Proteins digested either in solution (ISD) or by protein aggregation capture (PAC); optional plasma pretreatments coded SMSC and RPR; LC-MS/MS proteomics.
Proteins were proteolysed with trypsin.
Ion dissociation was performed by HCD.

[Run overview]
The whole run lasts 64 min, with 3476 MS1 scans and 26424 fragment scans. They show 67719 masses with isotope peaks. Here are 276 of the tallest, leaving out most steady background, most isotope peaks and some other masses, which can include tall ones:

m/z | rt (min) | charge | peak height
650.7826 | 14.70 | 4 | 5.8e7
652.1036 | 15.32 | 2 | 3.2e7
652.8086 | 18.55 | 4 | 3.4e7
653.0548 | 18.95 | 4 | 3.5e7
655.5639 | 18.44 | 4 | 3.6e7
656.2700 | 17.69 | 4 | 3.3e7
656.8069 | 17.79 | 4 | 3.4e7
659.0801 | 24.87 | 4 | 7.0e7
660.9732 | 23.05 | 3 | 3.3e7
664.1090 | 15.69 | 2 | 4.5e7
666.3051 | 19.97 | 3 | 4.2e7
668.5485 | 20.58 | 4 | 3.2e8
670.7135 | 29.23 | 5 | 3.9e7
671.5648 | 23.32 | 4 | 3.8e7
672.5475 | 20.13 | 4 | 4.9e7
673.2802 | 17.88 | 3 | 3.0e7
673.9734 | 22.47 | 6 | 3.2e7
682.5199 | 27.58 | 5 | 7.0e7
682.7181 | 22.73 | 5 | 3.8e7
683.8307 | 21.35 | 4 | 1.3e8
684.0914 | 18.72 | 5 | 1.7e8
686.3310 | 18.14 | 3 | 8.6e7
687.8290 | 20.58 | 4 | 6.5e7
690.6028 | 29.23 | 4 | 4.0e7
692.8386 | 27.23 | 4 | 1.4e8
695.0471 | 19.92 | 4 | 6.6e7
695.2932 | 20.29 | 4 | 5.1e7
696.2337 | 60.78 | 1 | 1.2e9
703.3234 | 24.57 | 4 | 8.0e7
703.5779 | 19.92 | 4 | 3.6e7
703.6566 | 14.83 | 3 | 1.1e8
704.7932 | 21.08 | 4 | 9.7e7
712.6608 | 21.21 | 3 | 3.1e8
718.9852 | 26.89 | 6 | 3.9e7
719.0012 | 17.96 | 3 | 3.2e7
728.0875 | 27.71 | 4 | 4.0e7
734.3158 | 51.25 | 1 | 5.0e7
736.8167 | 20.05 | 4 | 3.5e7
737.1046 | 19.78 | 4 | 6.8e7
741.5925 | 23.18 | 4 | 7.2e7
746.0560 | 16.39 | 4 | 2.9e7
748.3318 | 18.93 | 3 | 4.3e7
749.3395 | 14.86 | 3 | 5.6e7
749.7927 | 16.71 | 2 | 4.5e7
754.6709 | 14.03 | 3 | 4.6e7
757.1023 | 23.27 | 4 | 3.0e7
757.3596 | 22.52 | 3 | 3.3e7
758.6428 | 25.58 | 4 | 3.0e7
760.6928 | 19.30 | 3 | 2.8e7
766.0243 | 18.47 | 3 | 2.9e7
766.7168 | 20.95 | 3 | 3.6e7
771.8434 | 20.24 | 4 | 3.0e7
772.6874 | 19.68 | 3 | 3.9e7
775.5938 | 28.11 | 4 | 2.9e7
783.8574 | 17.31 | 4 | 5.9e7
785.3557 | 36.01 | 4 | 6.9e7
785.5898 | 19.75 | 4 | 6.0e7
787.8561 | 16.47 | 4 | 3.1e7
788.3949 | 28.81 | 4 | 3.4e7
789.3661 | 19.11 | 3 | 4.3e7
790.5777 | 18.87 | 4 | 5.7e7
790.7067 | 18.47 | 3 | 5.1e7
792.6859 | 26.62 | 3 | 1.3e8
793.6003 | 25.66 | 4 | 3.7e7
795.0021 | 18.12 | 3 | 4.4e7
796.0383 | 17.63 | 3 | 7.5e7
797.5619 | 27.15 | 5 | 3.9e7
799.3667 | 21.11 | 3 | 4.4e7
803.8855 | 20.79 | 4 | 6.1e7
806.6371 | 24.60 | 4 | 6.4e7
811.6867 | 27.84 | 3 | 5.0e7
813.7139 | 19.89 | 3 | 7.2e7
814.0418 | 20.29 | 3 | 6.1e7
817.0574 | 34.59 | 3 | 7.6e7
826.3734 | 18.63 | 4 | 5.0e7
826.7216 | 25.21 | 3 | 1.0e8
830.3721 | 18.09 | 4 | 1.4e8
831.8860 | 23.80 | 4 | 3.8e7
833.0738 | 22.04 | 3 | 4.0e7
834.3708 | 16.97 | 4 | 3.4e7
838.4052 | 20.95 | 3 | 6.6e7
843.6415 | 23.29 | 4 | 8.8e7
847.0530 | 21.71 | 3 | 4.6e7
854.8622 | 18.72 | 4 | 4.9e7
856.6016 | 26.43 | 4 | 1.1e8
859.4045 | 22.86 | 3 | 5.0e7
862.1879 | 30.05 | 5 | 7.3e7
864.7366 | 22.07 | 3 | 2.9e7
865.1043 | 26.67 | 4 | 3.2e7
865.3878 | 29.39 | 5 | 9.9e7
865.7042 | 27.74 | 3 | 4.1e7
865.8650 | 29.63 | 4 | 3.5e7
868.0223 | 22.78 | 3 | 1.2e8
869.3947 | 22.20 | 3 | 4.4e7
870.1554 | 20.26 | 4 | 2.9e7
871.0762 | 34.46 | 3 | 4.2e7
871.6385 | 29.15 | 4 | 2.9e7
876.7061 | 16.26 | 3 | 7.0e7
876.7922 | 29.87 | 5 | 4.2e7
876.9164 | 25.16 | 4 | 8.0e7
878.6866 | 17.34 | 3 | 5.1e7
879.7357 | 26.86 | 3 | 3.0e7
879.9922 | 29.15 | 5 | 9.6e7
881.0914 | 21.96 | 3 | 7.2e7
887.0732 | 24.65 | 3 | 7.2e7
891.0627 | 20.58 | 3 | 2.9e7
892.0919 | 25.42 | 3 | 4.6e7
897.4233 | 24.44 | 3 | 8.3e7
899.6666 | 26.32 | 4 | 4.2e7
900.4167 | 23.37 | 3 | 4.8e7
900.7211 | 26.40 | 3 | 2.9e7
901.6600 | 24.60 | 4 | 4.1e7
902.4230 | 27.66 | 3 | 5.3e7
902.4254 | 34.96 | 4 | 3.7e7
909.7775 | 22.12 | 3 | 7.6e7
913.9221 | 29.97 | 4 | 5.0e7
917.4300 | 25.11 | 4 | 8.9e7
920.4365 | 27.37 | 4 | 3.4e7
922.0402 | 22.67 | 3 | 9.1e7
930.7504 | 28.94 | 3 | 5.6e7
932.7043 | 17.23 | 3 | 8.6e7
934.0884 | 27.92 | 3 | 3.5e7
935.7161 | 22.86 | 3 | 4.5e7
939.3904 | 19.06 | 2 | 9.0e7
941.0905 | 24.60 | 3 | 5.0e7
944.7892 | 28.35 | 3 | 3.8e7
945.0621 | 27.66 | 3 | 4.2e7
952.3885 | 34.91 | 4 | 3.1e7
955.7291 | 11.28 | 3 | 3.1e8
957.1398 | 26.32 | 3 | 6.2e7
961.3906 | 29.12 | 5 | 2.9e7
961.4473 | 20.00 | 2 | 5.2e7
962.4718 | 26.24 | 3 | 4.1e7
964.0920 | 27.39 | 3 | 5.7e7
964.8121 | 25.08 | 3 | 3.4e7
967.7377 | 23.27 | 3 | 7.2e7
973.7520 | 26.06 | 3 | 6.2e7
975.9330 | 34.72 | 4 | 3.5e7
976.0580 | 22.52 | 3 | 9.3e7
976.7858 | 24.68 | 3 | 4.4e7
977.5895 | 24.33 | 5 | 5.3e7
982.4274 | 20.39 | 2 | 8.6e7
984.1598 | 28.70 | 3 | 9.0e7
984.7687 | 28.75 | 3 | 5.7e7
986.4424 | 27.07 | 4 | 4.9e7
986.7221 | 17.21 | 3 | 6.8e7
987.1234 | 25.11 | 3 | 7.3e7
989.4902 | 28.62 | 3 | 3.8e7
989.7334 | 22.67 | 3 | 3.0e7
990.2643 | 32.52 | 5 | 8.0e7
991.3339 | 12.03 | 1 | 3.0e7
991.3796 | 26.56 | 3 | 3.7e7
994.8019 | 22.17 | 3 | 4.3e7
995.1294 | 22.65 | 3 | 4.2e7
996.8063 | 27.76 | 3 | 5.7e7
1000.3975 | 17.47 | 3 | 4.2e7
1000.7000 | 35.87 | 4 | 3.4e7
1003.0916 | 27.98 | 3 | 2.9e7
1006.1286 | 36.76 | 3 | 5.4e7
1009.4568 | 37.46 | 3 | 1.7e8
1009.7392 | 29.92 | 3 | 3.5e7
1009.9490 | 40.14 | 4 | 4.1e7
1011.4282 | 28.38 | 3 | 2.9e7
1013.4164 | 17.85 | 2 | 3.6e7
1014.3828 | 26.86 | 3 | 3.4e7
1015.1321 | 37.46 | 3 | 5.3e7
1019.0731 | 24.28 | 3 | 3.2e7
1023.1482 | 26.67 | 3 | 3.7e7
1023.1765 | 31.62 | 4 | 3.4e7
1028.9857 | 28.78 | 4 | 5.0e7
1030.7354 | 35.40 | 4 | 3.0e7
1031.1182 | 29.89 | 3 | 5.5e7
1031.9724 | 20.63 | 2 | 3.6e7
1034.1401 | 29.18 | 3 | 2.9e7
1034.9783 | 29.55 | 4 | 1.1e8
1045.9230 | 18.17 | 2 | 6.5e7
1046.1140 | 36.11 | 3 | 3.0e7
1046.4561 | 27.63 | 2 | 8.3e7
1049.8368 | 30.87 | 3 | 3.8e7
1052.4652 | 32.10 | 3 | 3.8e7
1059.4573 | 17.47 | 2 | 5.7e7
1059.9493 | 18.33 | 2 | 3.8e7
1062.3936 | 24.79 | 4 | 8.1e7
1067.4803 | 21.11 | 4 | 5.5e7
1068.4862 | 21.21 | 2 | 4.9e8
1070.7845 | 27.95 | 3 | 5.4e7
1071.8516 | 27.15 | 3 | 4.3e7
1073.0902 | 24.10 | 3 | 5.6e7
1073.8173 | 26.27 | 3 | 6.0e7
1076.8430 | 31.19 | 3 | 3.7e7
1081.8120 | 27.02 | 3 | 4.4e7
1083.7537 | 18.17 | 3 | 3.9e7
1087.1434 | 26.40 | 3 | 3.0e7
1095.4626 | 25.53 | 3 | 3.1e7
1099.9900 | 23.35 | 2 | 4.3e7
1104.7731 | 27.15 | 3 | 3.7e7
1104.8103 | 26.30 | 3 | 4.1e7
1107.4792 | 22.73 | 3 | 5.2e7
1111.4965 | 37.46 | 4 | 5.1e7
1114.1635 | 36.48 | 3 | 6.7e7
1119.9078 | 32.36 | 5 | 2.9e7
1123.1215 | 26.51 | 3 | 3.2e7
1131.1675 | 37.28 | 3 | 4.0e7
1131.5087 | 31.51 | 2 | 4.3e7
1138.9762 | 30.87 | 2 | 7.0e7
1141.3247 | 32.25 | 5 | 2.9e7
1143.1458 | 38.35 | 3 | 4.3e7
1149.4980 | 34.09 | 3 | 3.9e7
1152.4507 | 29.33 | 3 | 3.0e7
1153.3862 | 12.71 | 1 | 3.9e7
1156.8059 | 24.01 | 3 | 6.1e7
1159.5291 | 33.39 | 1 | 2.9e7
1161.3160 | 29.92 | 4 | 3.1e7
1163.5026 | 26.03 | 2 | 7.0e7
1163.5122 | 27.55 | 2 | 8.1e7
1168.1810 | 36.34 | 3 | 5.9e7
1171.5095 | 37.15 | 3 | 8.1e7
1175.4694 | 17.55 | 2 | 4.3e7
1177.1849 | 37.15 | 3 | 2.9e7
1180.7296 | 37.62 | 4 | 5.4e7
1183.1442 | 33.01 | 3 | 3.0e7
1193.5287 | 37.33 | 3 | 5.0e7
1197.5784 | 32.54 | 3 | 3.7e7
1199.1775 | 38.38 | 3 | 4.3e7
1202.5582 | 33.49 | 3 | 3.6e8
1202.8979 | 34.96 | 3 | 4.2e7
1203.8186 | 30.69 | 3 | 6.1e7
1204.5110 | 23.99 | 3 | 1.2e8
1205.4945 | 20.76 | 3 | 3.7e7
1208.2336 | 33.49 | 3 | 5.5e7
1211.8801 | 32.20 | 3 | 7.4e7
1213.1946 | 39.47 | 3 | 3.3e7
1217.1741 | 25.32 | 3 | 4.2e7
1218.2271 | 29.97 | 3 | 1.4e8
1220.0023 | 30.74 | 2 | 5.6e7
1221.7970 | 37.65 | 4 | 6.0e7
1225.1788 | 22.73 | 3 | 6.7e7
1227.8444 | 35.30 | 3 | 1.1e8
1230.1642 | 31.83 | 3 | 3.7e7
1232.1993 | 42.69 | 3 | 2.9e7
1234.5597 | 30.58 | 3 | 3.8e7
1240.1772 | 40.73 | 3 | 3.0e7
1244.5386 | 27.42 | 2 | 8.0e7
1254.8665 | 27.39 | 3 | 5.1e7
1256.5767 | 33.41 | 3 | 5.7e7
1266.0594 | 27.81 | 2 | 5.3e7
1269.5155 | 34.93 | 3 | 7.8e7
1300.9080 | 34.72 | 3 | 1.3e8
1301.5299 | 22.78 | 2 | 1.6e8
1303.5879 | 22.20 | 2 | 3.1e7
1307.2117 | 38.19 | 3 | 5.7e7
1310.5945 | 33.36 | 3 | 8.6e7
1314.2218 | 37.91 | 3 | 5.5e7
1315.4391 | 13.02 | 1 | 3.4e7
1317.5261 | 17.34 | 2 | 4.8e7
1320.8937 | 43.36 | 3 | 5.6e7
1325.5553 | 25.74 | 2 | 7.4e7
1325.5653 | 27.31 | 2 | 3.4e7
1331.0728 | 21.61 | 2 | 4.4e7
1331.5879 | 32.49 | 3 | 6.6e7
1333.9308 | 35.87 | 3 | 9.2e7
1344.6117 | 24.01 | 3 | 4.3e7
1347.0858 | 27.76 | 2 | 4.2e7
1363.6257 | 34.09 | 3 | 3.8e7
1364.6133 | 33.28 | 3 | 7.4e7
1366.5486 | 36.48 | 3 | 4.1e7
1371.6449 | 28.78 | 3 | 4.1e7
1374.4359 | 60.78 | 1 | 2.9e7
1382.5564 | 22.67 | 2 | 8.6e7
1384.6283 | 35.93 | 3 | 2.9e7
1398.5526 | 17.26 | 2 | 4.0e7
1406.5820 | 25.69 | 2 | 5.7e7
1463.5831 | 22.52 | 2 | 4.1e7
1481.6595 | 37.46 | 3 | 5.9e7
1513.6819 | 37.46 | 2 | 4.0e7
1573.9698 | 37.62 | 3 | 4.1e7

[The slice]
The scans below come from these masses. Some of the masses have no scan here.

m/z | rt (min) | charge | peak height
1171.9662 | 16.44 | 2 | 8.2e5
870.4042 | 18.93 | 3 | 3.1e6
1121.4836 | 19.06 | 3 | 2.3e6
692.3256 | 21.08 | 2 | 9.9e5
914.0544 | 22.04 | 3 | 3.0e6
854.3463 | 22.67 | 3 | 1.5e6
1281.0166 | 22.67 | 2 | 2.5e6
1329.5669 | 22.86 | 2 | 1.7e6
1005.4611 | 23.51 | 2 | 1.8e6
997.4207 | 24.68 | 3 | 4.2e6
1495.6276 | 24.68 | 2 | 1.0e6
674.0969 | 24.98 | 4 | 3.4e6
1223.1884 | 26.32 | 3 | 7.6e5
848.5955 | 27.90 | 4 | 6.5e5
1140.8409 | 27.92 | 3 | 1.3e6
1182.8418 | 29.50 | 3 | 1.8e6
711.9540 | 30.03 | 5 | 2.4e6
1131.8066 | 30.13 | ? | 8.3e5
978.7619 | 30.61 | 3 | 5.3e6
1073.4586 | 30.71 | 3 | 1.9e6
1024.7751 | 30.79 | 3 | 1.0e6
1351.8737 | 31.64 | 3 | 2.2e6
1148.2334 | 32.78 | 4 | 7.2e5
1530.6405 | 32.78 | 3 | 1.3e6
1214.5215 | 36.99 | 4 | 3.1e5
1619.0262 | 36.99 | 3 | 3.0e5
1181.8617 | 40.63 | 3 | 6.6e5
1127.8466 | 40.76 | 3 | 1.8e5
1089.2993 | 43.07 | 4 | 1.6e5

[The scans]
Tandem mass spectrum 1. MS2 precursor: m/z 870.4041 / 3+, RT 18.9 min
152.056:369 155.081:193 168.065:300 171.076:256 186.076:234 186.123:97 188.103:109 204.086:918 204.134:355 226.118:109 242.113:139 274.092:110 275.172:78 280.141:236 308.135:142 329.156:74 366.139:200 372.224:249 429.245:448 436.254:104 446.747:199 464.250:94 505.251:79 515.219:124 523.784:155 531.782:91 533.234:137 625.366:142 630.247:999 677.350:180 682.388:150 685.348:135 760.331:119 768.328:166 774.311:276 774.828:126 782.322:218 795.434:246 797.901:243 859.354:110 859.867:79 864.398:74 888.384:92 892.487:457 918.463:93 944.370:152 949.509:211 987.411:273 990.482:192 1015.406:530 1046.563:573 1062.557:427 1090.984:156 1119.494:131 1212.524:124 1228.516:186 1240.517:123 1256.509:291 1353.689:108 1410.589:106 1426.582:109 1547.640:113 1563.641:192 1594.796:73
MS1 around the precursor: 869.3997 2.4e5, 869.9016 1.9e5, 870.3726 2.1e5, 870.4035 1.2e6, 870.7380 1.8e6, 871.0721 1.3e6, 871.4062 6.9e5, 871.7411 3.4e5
ID: unidentified

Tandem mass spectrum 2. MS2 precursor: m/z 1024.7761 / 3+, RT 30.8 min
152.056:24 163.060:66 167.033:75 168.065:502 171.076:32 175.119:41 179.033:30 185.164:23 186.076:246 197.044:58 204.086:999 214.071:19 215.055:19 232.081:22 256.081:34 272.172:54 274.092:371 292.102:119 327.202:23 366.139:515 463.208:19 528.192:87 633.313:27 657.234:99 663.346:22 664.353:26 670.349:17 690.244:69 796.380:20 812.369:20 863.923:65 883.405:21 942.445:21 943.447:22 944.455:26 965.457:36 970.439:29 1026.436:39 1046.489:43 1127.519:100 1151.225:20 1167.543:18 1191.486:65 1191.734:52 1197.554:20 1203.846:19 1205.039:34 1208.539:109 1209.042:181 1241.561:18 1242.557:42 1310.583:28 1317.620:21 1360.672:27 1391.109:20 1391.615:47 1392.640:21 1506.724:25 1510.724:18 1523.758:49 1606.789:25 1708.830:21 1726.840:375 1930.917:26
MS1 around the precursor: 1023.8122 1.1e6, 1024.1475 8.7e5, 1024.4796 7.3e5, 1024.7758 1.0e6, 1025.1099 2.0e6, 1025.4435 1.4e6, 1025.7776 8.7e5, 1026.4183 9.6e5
ID: LVNLN[Glycan:HexNAc3Hex4NeuAc1]SSYGLC[Carbamidomethyl]AGR
Confidence: 90%
Runners-up: nothing close
Fragment assignments:
* 175.12 = y1
* 463.21 = y4
* 633.31 = y6
* 796.38 = y7
* 883.41 = y8
* 970.44 = y9
* 327.20 = b3
* 185.16 = a2
* 168.07 = ox HexNAc-2H2O
* 186.08 = ox HexNAc-H2O
* 204.09 = ox HexNAc
* 274.09 = ox NeuAc-H2O
* 292.10 = ox NeuAc
* 366.14 = ox HexHexNAc
* 528.19 = ox Hex2HexNAc
* 657.23 = ox HexHexNAcNeuAc
* 863.92 = Y1 2+
* 965.46 = Y2 2+
* 1046.49 = Y3 2+
* 1127.52 = Y4 2+
* 1208.54 = Y5 2+
* 1523.76 = Y0
* 1726.84 = Y1
* 1209.04 = Y5 2+ M+1

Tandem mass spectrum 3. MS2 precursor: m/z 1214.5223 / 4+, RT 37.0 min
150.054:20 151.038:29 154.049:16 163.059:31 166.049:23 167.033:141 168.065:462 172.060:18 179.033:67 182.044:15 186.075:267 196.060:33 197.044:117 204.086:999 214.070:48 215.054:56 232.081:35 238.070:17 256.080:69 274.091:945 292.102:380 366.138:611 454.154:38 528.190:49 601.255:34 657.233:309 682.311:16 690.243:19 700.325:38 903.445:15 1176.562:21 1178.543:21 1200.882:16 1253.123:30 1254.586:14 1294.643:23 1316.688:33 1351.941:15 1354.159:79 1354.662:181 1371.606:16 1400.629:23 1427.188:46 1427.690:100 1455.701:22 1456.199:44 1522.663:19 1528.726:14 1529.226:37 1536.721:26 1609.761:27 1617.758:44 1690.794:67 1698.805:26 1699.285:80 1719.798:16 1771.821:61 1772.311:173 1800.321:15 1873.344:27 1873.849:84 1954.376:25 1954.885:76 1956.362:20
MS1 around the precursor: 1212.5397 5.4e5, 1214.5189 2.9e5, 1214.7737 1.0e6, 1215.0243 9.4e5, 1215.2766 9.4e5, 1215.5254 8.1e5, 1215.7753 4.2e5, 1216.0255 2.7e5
ID: unknown

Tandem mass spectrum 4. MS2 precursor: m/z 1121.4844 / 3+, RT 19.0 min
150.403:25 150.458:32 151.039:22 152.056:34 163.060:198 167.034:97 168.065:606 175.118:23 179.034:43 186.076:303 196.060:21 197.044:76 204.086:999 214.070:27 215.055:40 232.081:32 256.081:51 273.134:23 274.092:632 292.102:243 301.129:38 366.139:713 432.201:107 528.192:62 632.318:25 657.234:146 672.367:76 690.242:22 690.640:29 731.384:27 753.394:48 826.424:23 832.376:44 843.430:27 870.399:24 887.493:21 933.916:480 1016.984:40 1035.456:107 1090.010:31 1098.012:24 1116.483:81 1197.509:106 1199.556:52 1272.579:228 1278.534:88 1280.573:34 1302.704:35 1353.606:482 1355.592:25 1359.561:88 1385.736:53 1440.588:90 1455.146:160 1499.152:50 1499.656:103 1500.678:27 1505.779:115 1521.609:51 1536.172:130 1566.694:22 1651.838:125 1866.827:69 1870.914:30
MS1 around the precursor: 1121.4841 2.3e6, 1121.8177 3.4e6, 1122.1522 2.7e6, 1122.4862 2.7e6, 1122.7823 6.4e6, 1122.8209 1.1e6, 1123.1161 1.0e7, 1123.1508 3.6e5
ID: TSN[Glycan:HexNAc4Hex5Fuc1NeuAc1]ISKPGTLER
Confidence: 90%
Runners-up: nothing close
Fragment assignments:
* 175.12 = y1
* 672.37 = y6
* 887.49 = y8
* 168.07 = ox HexNAc-2H2O
* 186.08 = ox HexNAc-H2O
* 204.09 = ox HexNAc
* 274.09 = ox NeuAc-H2O
* 292.10 = ox NeuAc
* 366.14 = ox HexHexNAc
* 528.19 = ox Hex2HexNAc
* 657.23 = ox HexHexNAcNeuAc
* 753.39 = Y1 2+
* 826.42 = Y1+Fuc 2+
* 1016.98 = Y4 2+
* 1098.01 = Y5 2+
* 1302.70 = Y0
* 1505.78 = Y1
* 1651.84 = Y1+Fuc
* 1870.91 = Y3

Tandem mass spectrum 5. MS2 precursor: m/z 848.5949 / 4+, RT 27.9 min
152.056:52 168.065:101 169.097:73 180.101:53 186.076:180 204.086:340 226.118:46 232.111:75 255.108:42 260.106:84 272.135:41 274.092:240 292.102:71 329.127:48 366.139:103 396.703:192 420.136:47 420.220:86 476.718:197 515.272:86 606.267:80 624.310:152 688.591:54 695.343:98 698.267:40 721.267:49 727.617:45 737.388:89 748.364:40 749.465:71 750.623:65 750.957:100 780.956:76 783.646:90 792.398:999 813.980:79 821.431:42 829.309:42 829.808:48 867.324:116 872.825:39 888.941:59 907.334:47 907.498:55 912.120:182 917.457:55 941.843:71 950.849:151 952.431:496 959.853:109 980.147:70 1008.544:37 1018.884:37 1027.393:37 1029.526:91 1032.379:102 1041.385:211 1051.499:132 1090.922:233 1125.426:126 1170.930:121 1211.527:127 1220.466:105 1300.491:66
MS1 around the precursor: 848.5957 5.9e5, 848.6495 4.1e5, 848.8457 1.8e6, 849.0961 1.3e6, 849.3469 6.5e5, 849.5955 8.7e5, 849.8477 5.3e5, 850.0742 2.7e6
ID: DRP[Oxidation]C[Carbamidomethyl]QNGGQC[Carbamidomethyl]HDSESSSYVC[Carbamidomethyl]VC[Carbamidomethyl]PAGFTGSR
Confidence: 30%
Runners-up: DRPC[Carbamidomethyl]QNGGQC[Carbamidomethyl]H[Oxidation]DSESSSYVC[Carbamidomethyl]VC[Carbamidomethyl]PAGFTGSR 5%; another sequence or form 65%
The site of the modification is ambiguous.
Fragment assignments, assuming the first:
* 420.22 = y4
* 624.31 = y6
* 695.34 = y7
* 792.40 = y8
* 396.70 = y8 2+
* 952.43 = y9
* 476.72 = y9 2+
* 1051.50 = y10
* 1211.53 = y11
* 606.27 = y11 2+
* 272.14 = b2
* 721.27 = b12 2+
* 829.31 = b14 2+
* 872.83 = b15 2+
* 959.85 = b17 2+
* 1041.39 = b18 2+
* 1090.92 = b19 2+
* 727.62 = b19 3+
* 1170.93 = b20 2+
* 780.96 = b20 3+
* 1220.47 = b21 2+
* 813.98 = b21 3+
* 1300.49 = b22 2+
* 867.32 = b22 3+
* 255.11 = b2-NH3
* 907.33 = b16-H2O 2+
* 950.85 = b17-H2O 2+
* 1032.38 = b18-H2O 2+
* 169.10 = internal PA
* 226.12 = internal PAG
* 232.11 = internal VC[Carbamidomethyl]-CO
* 260.11 = internal VC[Carbamidomethyl]
* 329.13 = internal C[Carbamidomethyl]PA
* 420.14 = internal C[Carbamidomethyl]VC[Carbamidomethyl]
* 829.81 = b14 2+ M+1

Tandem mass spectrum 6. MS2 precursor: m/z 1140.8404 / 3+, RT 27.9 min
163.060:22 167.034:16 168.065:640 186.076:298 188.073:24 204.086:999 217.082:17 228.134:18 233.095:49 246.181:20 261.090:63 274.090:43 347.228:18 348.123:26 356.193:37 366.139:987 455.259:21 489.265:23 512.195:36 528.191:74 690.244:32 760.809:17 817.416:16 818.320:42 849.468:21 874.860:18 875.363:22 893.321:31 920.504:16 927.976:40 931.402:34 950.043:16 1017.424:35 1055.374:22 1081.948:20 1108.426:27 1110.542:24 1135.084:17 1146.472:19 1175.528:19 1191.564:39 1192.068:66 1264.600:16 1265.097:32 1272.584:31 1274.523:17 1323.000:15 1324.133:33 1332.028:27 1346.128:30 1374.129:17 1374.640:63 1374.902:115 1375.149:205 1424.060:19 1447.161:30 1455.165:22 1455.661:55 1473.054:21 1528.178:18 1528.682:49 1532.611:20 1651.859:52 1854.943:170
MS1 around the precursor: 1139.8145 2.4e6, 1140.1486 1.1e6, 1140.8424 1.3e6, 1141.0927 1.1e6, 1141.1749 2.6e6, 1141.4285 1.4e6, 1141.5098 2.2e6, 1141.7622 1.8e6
ID: NLQVYNATSNSLTVK, glycosylated (about 1769 Da of glycan, composition uncertain)
Confidence: 90%
Runners-up: nothing close
Fragment assignments:
* 246.18 = y2
* 347.23 = y3
* 849.47 = y8
* 920.50 = y9
* 228.13 = b2
* 356.19 = b3
* 455.26 = b4
* 1175.53 = b11-NH3
* 168.07 = ox HexNAc-2H2O
* 186.08 = ox HexNAc-H2O
* 204.09 = ox HexNAc
* 366.14 = ox HexHexNAc
* 512.20 = ox HexHexNAcFuc
* 528.19 = ox Hex2HexNAc
* 927.98 = Y1 2+
* 1110.54 = Y3 2+
* 1191.56 = Y4 2+
* 1272.58 = Y5 2+
* 1651.86 = Y0
* 1854.94 = Y1
* 1192.07 = Y4 2+ M+1

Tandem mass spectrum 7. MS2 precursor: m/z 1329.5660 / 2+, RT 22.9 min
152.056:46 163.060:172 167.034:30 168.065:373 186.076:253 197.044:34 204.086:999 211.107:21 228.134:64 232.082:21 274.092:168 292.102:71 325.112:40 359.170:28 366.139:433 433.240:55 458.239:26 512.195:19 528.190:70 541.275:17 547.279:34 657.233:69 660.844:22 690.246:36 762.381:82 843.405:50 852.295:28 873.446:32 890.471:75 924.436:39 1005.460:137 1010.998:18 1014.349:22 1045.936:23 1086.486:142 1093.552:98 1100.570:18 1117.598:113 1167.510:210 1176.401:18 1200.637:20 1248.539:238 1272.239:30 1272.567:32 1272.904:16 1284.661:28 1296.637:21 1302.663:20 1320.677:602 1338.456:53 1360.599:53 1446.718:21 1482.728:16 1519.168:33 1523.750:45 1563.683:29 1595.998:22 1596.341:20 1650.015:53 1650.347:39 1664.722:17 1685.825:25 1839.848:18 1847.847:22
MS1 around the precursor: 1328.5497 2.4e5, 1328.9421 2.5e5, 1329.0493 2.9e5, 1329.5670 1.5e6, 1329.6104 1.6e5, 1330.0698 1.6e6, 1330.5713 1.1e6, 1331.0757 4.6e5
ID: VQPFNVTQGK, glycosylated (about 1541 Da of glycan, composition uncertain)
Confidence: 90%
Runners-up: nothing close
Fragment assignments:
* 433.24 = y4
* 890.47 = y8
* 228.13 = b2
* 873.45 = y8-NH3
* 211.11 = b2-NH3
* 168.07 = ox HexNAc-2H2O
* 186.08 = ox HexNAc-H2O
* 204.09 = ox HexNAc
* 366.14 = ox HexHexNAc
* 528.19 = ox Hex2HexNAc
* 660.84 = Y1 2+
* 762.38 = Y2 2+
* 843.41 = Y3 2+
* 924.44 = Y4 2+
* 1005.46 = Y5 2+
* 1117.60 = Y0
* 1320.68 = Y1
* 1523.75 = Y2
* 1685.83 = Y3
* 1847.85 = Y4
* 359.17 = internal PFN
* 458.24 = internal PFNV

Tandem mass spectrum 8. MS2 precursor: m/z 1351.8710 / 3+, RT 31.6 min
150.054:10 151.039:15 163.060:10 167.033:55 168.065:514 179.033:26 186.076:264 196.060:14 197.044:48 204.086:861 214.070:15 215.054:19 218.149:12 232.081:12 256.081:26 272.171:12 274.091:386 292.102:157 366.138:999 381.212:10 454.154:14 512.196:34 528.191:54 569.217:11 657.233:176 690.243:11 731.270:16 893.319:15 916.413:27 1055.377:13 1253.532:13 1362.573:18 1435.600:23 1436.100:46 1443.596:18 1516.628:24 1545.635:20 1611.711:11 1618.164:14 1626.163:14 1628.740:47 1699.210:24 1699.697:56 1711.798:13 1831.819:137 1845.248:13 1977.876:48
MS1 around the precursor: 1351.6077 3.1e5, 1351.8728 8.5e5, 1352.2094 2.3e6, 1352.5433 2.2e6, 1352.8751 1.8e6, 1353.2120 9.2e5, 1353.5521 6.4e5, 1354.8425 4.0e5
ID: unassigned

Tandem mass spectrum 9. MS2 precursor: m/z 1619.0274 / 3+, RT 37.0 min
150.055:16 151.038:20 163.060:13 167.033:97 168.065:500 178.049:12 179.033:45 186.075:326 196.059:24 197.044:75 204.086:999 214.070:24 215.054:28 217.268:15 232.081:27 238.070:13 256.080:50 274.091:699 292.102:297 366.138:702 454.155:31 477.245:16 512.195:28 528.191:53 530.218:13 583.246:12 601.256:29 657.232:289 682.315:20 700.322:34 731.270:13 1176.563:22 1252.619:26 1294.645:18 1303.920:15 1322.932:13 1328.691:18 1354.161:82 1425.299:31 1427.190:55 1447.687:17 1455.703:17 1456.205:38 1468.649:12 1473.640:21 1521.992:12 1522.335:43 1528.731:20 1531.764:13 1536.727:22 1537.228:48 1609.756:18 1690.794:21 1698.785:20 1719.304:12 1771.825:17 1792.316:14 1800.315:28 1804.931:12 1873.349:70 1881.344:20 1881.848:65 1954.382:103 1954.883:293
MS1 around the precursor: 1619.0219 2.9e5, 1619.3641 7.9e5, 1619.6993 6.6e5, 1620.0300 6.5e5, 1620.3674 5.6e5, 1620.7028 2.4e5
ID: DGTQQAVPLEHPSSPWGLN[Glycan:HexNAc4Hex5Fuc1NeuAc2]LTEK
Confidence: 90%
Runners-up: nothing close
Fragment assignments:
* 1328.69 = y12
* 1804.93 = y16
* 530.22 = b5
* 601.26 = b6
* 700.32 = b7
* 1176.56 = b11
* 1447.69 = b14
* 583.25 = b6-H2O
* 682.32 = b7-H2O
* 168.07 = ox HexNAc-2H2O
* 186.08 = ox HexNAc-H2O
* 204.09 = ox HexNAc
* 274.09 = ox NeuAc-H2O
* 292.10 = ox NeuAc
* 366.14 = ox HexHexNAc
* 512.20 = ox HexHexNAcFuc
* 528.19 = ox Hex2HexNAc
* 657.23 = ox HexHexNAcNeuAc
* 1252.62 = Y0 2+
* 1354.16 = Y1 2+
* 1427.19 = Y1+Fuc 2+
* 1455.70 = Y2 2+
* 1528.73 = Y2+Fuc 2+
* 1536.73 = Y3 2+
* 1698.79 = Y5 2+
* 477.25 = internal PLEH
* 1456.21 = Y2 2+ M+1
* 1537.23 = Y3 2+ M+1

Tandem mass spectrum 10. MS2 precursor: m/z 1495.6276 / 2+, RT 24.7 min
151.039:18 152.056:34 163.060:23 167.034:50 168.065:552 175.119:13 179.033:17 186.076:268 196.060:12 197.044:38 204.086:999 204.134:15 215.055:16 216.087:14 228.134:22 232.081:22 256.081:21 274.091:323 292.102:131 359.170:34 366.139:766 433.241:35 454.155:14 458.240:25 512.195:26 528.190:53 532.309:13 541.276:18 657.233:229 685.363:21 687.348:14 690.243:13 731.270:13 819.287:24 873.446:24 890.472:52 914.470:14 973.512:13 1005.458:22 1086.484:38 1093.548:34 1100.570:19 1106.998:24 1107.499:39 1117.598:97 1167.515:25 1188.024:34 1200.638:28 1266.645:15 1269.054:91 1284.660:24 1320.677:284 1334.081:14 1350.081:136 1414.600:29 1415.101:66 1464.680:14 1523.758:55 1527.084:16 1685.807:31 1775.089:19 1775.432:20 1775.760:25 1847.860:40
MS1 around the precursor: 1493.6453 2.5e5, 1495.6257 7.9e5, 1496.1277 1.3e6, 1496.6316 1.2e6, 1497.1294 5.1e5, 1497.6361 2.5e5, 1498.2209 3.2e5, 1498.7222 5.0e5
ID: VQPFNVTQGK plus an N-glycan near 1873 Da; its composition is open
Confidence: 90%
Runners-up: nothing close
Fragment assignments:
* 204.13 = y2
* 433.24 = y4
* 532.31 = y5
* 890.47 = y8
* 228.13 = b2
* 685.36 = b6
* 914.47 = b8
* 873.45 = y8-NH3
* 168.07 = ox HexNAc-2H2O
* 186.08 = ox HexNAc-H2O
* 204.09 = ox HexNAc
* 274.09 = ox NeuAc-H2O
* 292.10 = ox NeuAc
* 366.14 = ox HexHexNAc
* 528.19 = ox Hex2HexNAc
* 657.23 = ox HexHexNAcNeuAc
* 1005.46 = Y5 2+
* 1117.60 = Y0
* 1320.68 = Y1
* 1523.76 = Y2
* 1685.81 = Y3
* 1847.86 = Y4
* 359.17 = internal PFN
* 458.24 = internal PFNV
* 687.35 = internal PFNVTQ

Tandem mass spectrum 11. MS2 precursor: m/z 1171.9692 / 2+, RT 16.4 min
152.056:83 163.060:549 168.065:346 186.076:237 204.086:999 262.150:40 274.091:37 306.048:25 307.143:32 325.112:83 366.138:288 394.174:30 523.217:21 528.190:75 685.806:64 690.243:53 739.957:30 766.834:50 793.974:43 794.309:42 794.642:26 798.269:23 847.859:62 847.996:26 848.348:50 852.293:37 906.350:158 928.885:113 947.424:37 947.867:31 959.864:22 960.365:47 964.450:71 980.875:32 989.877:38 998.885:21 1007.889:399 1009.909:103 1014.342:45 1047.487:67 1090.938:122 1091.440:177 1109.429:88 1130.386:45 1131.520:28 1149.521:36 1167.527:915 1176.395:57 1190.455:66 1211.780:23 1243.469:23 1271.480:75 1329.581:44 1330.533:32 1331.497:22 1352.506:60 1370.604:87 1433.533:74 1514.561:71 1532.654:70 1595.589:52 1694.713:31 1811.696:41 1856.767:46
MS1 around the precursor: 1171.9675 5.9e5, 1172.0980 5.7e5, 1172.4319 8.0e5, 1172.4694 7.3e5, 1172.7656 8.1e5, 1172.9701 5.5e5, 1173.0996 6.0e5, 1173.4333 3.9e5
ID: not identified

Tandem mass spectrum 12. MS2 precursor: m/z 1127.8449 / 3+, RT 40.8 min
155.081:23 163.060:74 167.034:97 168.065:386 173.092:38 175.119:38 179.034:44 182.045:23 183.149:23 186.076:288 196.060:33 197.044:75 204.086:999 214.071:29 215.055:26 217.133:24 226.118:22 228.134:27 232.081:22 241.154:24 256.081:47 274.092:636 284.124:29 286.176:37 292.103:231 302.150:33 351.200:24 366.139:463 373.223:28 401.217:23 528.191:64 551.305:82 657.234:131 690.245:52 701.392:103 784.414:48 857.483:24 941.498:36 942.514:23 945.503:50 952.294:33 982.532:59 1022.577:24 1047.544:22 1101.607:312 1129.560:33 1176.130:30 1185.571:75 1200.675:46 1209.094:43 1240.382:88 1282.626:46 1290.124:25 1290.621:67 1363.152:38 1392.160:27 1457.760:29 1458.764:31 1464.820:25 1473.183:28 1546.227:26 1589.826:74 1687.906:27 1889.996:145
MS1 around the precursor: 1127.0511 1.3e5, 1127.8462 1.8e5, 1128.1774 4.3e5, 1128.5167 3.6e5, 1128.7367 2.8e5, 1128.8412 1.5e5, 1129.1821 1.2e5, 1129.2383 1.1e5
ID: TALFPDLLAQGNASLR with an N-glycan of about 1695 Da, composition not settled
Confidence: 90%
Runners-up: nothing close
Fragment assignments:
* 175.12 = y1
* 173.09 = b2
* 286.18 = b3
* 155.08 = b2-H2O
* 168.07 = ox HexNAc-2H2O
* 186.08 = ox HexNAc-H2O
* 204.09 = ox HexNAc
* 274.09 = ox NeuAc-H2O
* 292.10 = ox NeuAc
* 366.14 = ox HexHexNAc
* 528.19 = ox Hex2HexNAc
* 657.23 = ox HexHexNAcNeuAc
* 945.50 = Y1 2+
* 1209.09 = Y4 2+
* 1290.12 = Y5 2+
* 1890.00 = Y1
* 1290.62 = Y5 2+ M+1

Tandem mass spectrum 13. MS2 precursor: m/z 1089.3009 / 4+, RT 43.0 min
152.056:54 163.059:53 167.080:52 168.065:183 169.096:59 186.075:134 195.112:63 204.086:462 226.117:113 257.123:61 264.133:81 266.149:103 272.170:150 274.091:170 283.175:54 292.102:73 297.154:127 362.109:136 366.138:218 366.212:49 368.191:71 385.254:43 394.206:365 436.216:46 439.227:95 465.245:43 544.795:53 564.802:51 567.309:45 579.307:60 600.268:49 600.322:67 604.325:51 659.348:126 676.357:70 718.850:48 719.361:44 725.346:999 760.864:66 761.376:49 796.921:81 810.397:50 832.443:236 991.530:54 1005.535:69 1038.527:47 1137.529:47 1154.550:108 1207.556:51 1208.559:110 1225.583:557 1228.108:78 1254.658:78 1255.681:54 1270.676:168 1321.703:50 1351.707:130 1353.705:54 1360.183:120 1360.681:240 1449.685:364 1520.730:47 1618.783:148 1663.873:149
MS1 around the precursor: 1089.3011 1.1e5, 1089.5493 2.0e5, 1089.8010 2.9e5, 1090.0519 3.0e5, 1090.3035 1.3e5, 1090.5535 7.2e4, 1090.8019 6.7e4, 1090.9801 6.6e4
ID: unknown

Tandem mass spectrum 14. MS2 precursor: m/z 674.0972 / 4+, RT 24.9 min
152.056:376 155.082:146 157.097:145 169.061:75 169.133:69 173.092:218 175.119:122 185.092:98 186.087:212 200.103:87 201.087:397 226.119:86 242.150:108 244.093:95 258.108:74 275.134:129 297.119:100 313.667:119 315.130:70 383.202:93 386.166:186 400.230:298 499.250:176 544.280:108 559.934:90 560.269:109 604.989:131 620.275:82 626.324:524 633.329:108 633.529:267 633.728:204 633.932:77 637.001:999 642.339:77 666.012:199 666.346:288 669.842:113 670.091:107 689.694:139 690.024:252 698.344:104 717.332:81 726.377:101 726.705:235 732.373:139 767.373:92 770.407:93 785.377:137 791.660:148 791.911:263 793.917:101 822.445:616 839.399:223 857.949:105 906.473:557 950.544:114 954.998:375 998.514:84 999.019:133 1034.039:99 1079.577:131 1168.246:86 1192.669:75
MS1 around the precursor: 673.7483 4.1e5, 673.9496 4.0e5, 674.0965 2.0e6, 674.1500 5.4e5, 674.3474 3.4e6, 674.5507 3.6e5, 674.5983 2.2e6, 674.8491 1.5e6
ID: AEGQLQASPPGAAEGHLEKPVPEPQR
Confidence: 99%
Runners-up: nothing close
Fragment assignments:
* 175.12 = y1
* 400.23 = y3
* 626.32 = y5
* 313.67 = y5 2+
* 822.45 = y7
* 950.54 = y8
* 1079.58 = y9
* 1192.67 = y10
* 793.92 = y14 2+
* 857.95 = y16 2+
* 906.47 = y17 2+
* 955.00 = y18 2+
* 637.00 = y18 3+
* 998.51 = y19 2+
* 666.01 = y19 3+
* 1034.04 = y20 2+
* 689.69 = y20 3+
* 732.37 = y21 3+
* 201.09 = b2
* 258.11 = b3
* 386.17 = b4
* 499.25 = b5
* 698.34 = b7
* 785.38 = b8
* 690.02 = b21 3+
* 383.20 = y3-NH3
* 767.37 = b8-H2O
* 173.09 = a2
* 669.84 = precursor-NH3 4+
* 155.08 = internal PG
* 157.10 = internal SP-CO
* 185.09 = internal SP
* 186.09 = internal GQ
* 200.10 = internal QA
* 226.12 = internal PQ
* 242.15 = internal QL
* 297.12 = internal EGQ-H2O
* 315.13 = internal EGQ
* 666.35 = y19 3+ M+1
* 670.09 = precursor-NH3 4+ M+1
* 999.02 = y19 2+ M+1

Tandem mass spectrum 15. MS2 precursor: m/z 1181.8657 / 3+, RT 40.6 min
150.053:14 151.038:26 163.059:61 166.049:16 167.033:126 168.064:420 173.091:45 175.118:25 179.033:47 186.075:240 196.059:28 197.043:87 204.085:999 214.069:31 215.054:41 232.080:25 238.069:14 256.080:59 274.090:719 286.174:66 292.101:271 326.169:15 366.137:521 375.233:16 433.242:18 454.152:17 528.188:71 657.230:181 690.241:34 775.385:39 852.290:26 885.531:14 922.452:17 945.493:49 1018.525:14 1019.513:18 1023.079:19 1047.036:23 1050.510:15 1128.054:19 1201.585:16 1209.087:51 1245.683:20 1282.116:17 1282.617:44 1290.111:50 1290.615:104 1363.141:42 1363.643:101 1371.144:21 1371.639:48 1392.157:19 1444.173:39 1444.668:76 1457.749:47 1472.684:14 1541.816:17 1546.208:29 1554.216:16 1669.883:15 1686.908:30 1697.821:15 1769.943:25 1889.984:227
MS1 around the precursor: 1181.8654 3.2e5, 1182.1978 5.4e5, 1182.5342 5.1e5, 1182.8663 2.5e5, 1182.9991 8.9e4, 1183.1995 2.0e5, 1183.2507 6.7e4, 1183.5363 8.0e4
ID: TALFPDLLAQGN[Glycan:HexNAc3Hex5Fuc1NeuAc1]ASLR
Confidence: 90%
Runners-up: nothing close
Fragment assignments:
* 175.12 = y1
* 375.23 = y3
* 173.09 = b2
* 286.17 = b3
* 433.24 = b4
* 168.06 = ox HexNAc-2H2O
* 186.08 = ox HexNAc-H2O
* 204.09 = ox HexNAc
* 274.09 = ox NeuAc-H2O
* 292.10 = ox NeuAc
* 366.14 = ox HexHexNAc
* 528.19 = ox Hex2HexNAc
* 657.23 = ox HexHexNAcNeuAc
* 945.49 = Y1 2+
* 1018.53 = Y1+Fuc 2+
* 1047.04 = Y2 2+
* 1128.05 = Y3 2+
* 1209.09 = Y4 2+
* 1290.11 = Y5 2+
* 1686.91 = Y0
* 1889.98 = Y1
* 326.17 = internal PDL
* 1290.62 = Y5 2+ M+1

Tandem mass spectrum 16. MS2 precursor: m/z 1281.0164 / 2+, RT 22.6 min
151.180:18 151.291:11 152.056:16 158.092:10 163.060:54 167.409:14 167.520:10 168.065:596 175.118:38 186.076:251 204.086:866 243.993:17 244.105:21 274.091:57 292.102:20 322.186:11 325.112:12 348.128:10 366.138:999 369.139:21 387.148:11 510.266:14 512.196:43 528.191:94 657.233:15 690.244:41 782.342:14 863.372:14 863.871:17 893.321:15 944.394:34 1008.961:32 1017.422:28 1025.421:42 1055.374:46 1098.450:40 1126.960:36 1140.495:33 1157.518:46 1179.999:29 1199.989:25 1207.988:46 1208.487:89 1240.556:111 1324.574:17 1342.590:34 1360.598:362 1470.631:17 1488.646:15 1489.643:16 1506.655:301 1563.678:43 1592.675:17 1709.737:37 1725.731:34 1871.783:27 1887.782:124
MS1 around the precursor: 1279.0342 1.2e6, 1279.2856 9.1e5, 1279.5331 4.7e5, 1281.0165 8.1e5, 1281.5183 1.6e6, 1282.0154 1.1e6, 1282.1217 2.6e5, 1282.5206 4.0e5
ID: EEQFNSTFR plus an N-glycan near 1404 Da; its composition is open
Confidence: 90%
Runners-up: nothing close
Fragment assignments:
* 175.12 = y1
* 322.19 = y2
* 510.27 = y4
* 387.15 = b3
* 158.09 = y1-NH3
* 369.14 = b3-H2O
* 168.07 = ox HexNAc-2H2O
* 186.08 = ox HexNAc-H2O
* 204.09 = ox HexNAc
* 366.14 = ox HexHexNAc
* 512.20 = ox HexHexNAcFuc
* 528.19 = ox Hex2HexNAc
* 782.34 = Y2 2+
* 863.37 = Y3 2+
* 944.39 = Y4 2+
* 1025.42 = Y5 2+
* 1157.52 = Y0
* 1360.60 = Y1
* 1506.66 = Y1+Fuc
* 1563.68 = Y2
* 1709.74 = Y2+Fuc
* 1725.73 = Y3
* 1887.78 = Y4
* 863.87 = Y3 2+ M+1

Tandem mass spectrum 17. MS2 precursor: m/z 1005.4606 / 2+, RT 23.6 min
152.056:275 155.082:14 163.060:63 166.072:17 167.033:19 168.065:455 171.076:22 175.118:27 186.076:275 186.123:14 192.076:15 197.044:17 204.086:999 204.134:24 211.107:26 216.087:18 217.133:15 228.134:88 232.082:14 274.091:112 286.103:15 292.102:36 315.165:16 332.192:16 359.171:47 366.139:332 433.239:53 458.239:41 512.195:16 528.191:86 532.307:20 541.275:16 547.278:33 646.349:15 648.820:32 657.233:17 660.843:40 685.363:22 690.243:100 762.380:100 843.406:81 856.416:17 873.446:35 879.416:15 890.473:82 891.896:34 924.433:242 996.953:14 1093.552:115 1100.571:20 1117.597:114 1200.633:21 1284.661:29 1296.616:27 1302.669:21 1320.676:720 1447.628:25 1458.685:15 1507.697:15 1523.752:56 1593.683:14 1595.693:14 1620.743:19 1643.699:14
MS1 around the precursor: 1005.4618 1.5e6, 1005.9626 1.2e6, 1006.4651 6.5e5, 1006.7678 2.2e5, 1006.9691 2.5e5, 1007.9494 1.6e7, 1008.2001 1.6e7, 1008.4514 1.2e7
ID: VQPFNVTQGK plus an N-glycan near 892 Da; its composition is open
Confidence: 90%
Runners-up: nothing close
Fragment assignments:
* 204.13 = y2
* 332.19 = y3
* 433.24 = y4
* 532.31 = y5
* 646.35 = y6
* 890.47 = y8
* 228.13 = b2
* 685.36 = b6
* 186.12 = y2-H2O
* 315.17 = y3-NH3
* 873.45 = y8-NH3
* 211.11 = b2-NH3
* 168.07 = ox HexNAc-2H2O
* 186.08 = ox HexNAc-H2O
* 204.09 = ox HexNAc
* 366.14 = ox HexHexNAc
* 528.19 = ox Hex2HexNAc
* 660.84 = Y1 2+
* 762.38 = Y2 2+
* 843.41 = Y3 2+
* 924.43 = Y4 2+
* 1117.60 = Y0
* 1320.68 = Y1
* 1523.75 = Y2
* 359.17 = internal PFN
* 458.24 = internal PFNV

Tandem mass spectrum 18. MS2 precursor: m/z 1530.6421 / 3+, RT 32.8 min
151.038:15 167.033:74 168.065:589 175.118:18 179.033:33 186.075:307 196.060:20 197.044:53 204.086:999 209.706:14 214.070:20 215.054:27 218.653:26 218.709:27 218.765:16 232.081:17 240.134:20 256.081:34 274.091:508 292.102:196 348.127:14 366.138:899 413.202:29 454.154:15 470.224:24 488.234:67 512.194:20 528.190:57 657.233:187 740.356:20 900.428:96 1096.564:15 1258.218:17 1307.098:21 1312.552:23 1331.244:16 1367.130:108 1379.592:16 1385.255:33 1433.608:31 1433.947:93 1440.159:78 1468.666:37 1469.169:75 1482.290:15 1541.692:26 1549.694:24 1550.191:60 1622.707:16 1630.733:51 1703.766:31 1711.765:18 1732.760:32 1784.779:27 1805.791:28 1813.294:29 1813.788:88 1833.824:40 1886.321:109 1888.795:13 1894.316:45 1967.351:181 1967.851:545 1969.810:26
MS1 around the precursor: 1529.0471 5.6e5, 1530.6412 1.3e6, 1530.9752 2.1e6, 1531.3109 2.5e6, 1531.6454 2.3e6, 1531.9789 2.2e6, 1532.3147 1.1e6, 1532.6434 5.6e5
ID: no confident match

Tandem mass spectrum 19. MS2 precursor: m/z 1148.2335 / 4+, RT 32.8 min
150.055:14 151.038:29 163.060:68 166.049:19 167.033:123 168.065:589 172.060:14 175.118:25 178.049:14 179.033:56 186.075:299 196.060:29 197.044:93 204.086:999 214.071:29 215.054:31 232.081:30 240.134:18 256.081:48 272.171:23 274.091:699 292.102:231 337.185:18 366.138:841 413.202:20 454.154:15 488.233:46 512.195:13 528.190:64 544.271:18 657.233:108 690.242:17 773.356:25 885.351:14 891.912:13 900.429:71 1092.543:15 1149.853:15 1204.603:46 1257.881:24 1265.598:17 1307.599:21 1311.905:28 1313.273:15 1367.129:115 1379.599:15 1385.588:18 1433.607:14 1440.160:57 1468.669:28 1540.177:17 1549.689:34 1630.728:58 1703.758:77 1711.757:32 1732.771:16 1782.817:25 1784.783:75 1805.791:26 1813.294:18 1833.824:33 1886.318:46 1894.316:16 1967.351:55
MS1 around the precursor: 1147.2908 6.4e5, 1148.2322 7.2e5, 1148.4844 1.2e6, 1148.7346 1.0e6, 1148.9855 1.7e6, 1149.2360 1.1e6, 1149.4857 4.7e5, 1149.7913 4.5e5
ID: no peptide assigned

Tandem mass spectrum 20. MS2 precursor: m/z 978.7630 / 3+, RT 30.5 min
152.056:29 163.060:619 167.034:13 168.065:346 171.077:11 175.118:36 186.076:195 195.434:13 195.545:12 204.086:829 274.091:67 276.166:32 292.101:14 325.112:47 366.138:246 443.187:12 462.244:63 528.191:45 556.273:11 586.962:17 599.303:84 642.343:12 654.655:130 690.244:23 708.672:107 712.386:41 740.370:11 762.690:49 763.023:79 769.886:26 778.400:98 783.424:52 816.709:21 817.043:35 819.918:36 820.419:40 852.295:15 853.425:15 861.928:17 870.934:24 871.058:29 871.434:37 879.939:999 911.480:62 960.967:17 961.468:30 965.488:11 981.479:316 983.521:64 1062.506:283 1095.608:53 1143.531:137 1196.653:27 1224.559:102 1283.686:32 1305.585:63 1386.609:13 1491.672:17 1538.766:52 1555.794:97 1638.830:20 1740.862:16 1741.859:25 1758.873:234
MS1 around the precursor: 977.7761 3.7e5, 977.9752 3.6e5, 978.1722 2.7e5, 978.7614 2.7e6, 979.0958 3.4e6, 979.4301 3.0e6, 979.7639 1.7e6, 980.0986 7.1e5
ID: SANSTLAQALHWTR carrying about 1378 Da of N-glycan of unsettled composition
Confidence: 90%
Runners-up: nothing close
Fragment assignments:
* 175.12 = y1
* 276.17 = y2
* 462.24 = y3
* 599.30 = y4
* 712.39 = y5
* 783.42 = y6
* 911.48 = y7
* 1095.61 = y9
* 1196.65 = y10
* 1283.69 = y11
* 642.34 = y11 2+
* 965.49 = y8-NH3
* 443.19 = b5-H2O
* 556.27 = b6-H2O
* 168.07 = ox HexNAc-2H2O
* 186.08 = ox HexNAc-H2O
* 204.09 = ox HexNAc
* 366.14 = ox HexHexNAc
* 528.19 = ox Hex2HexNAc
* 586.96 = Y1 3+
* 654.66 = Y2 3+
* 708.67 = Y3 3+
* 762.69 = Y4 3+
* 778.40 = Y0 2+
* 816.71 = Y5 3+
* 879.94 = Y1 2+
* 981.48 = Y2 2+
* 1062.51 = Y3 2+
* 1143.53 = Y4 2+
* 1224.56 = Y5 2+
* 1555.79 = Y0
* 1758.87 = Y1
* 763.02 = Y4 3+ M+1
* 817.04 = Y5 3+ M+1

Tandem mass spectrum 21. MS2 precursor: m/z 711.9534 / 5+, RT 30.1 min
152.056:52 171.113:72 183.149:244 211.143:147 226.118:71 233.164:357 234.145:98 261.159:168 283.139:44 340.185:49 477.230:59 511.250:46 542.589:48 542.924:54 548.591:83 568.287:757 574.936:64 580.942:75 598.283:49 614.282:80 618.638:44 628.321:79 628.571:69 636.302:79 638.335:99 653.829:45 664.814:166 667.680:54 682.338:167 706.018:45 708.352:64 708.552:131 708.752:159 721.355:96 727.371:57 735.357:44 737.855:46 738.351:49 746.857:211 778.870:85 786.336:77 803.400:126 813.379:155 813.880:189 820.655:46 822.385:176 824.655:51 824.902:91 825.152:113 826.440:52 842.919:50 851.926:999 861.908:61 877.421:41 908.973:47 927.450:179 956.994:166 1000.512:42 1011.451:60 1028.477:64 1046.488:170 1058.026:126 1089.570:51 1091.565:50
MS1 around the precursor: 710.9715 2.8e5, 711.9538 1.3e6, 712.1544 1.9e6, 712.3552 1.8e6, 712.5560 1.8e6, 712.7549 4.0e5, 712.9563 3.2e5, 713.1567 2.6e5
ID: FLSAQSHSTSPQGLDSPLPLEGSGAHQVLHNESK
Confidence: 99%
Runners-up: nothing close
Fragment assignments:
* 234.15 = y2
* 477.23 = y4
* 614.28 = y5
* 727.37 = y6
* 826.44 = y7
* 1091.57 = y9
* 653.83 = y12 2+
* 682.34 = y13 2+
* 746.86 = y14 2+
* 803.40 = y15 2+
* 851.93 = y16 2+
* 568.29 = y16 3+
* 956.99 = y18 2+
* 638.34 = y18 3+
* 1000.51 = y19 2+
* 1058.03 = y20 2+
* 261.16 = b2
* 1046.49 = b10
* 636.30 = b12 2+
* 664.81 = b13 2+
* 721.36 = b14 2+
* 778.87 = b15 2+
* 822.39 = b16 2+
* 927.45 = b18 2+
* 737.86 = y14-H2O 2+
* 738.35 = y14-NH3 2+
* 842.92 = y16-H2O 2+
* 1028.48 = b10-H2O
* 813.38 = b16-H2O 2+
* 861.91 = b17-H2O 2+
* 233.16 = a2
* 708.35 = precursor-H2O 5+
* 708.55 = precursor-NH3 5+
* 171.11 = internal GL
* 183.15 = internal PL-CO
* 211.14 = internal PL
* 226.12 = internal PQ
* 283.14 = internal PQG
* 340.19 = internal PLE
* 511.25 = internal PQGLD
* 598.28 = internal PQGLDS
* 708.75 = precursor-NH3 5+ M+1
* 813.88 = b16-H2O 2+ M+1

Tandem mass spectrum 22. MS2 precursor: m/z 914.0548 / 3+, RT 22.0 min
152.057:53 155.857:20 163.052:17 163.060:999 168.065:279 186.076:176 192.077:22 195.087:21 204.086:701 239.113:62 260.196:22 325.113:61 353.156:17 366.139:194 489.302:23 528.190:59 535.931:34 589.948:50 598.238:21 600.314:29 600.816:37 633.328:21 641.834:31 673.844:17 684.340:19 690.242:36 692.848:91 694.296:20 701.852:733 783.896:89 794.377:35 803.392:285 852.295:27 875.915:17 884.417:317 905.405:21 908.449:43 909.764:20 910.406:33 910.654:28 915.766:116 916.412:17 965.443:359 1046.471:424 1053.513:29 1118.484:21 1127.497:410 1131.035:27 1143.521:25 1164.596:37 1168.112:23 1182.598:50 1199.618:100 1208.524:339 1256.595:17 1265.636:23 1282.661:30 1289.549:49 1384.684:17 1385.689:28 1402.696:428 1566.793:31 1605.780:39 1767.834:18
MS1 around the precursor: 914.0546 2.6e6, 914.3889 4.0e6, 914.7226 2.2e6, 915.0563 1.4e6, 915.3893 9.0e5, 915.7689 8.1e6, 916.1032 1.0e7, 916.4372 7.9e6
ID: HTNMNLTQLK plus an N-glycan near 1541 Da; its composition is open
Confidence: 90%
Runners-up: nothing close
Fragment assignments:
* 260.20 = y2
* 489.30 = y4
* 239.11 = b2
* 353.16 = b3
* 598.24 = b5
* 1053.51 = b9
* 694.30 = b6-NH3
* 168.07 = ox HexNAc-2H2O
* 186.08 = ox HexNAc-H2O
* 204.09 = ox HexNAc
* 366.14 = ox HexHexNAc
* 528.19 = ox Hex2HexNAc
* 535.93 = Y2 3+
* 589.95 = Y3 3+
* 600.31 = Y0 2+
* 701.85 = Y1 2+
* 803.39 = Y2 2+
* 884.42 = Y3 2+
* 965.44 = Y4 2+
* 1046.47 = Y5 2+
* 1199.62 = Y0
* 1402.70 = Y1
* 1605.78 = Y2
* 1767.83 = Y3
* 600.82 = Y0 2+ M+1

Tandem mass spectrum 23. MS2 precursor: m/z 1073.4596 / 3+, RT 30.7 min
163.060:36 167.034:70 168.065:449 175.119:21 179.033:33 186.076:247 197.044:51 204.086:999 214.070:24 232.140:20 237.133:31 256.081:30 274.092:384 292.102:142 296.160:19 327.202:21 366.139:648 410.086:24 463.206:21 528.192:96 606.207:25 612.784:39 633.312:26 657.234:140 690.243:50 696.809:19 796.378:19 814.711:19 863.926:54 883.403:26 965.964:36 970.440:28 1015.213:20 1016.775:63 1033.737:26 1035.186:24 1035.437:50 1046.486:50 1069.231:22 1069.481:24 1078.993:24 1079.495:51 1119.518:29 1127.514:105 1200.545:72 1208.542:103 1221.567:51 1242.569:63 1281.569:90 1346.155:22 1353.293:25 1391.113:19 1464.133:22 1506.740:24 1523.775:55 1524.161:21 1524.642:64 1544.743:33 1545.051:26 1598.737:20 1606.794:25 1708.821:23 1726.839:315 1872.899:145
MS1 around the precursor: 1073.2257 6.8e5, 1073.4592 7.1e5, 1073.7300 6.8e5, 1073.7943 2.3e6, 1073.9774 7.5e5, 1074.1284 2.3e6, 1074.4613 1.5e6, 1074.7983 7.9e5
ID: LVNLN[Glycan:HexNAc3Hex4Fuc1NeuAc1]SSYGLC[Carbamidomethyl]AGR
Confidence: 90%
Runners-up: nothing close
Fragment assignments:
* 175.12 = y1
* 232.14 = y2
* 463.21 = y4
* 633.31 = y6
* 796.38 = y7
* 883.40 = y8
* 970.44 = y9
* 327.20 = b3
* 168.07 = ox HexNAc-2H2O
* 186.08 = ox HexNAc-H2O
* 204.09 = ox HexNAc
* 274.09 = ox NeuAc-H2O
* 292.10 = ox NeuAc
* 366.14 = ox HexHexNAc
* 528.19 = ox Hex2HexNAc
* 657.23 = ox HexHexNAcNeuAc
* 863.93 = Y1 2+
* 1046.49 = Y3 2+
* 1127.51 = Y4 2+
* 1208.54 = Y5 2+
* 1726.84 = Y1
* 1872.90 = Y1+Fuc

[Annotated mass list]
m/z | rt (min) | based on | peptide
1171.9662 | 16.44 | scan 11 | not assigned
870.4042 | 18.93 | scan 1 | not assigned
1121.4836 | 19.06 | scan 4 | TSN[Glycan:HexNAc4Hex5Fuc1NeuAc1]ISKPGTLER
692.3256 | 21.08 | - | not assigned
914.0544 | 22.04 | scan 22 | HTNMNLTQLK, glycosylated (about 1541 Da of glycan, composition uncertain)
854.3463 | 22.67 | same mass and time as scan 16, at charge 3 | EEQFNSTFR, glycosylated (about 1404 Da of glycan, composition uncertain)
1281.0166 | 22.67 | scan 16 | EEQFNSTFR plus an N-glycan near 1404 Da; its composition is open
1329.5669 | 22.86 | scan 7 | VQPFNVTQGK with an N-glycan of about 1541 Da, composition not settled
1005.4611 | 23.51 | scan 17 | VQPFNVTQGK plus an N-glycan near 892 Da; its composition is open
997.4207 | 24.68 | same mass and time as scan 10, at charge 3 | VQPFNVTQGK plus an N-glycan near 1873 Da; its composition is open
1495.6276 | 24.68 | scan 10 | VQPFNVTQGK plus an N-glycan near 1873 Da; its composition is open
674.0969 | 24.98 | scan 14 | AEGQLQASPPGAAEGHLEKPVPEPQR
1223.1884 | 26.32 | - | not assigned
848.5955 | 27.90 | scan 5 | DRP[Oxidation]C[Carbamidomethyl]QNGGQC[Carbamidomethyl]HDSESSSYVC[Carbamidomethyl]VC[Carbamidomethyl]PAGFTGSR (only a guess)
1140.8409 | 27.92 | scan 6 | NLQVYNATSNSLTVK carrying about 1769 Da of N-glycan of unsettled composition
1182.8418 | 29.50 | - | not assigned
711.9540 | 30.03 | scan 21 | FLSAQSHSTSPQGLDSPLPLEGSGAHQVLHNESK
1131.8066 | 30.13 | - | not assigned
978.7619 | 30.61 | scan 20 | SANSTLAQALHWTR, glycosylated (about 1378 Da of glycan, composition uncertain)
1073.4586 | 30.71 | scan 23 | LVNLN[Glycan:HexNAc3Hex4Fuc1NeuAc1]SSYGLC[Carbamidomethyl]AGR
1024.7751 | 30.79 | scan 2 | LVNLN[Glycan:HexNAc3Hex4NeuAc1]SSYGLC[Carbamidomethyl]AGR
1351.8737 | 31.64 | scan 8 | not assigned
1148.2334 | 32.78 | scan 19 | not assigned
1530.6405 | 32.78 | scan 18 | not assigned
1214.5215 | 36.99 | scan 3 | not assigned
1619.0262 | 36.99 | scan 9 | DGTQQAVPLEHPSSPWGLN[Glycan:HexNAc4Hex5Fuc1NeuAc2]LTEK
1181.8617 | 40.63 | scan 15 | TALFPDLLAQGN[Glycan:HexNAc3Hex5Fuc1NeuAc1]ASLR
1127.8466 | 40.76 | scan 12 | TALFPDLLAQGNASLR, glycosylated (about 1695 Da of glycan, composition uncertain)
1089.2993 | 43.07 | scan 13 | not assigned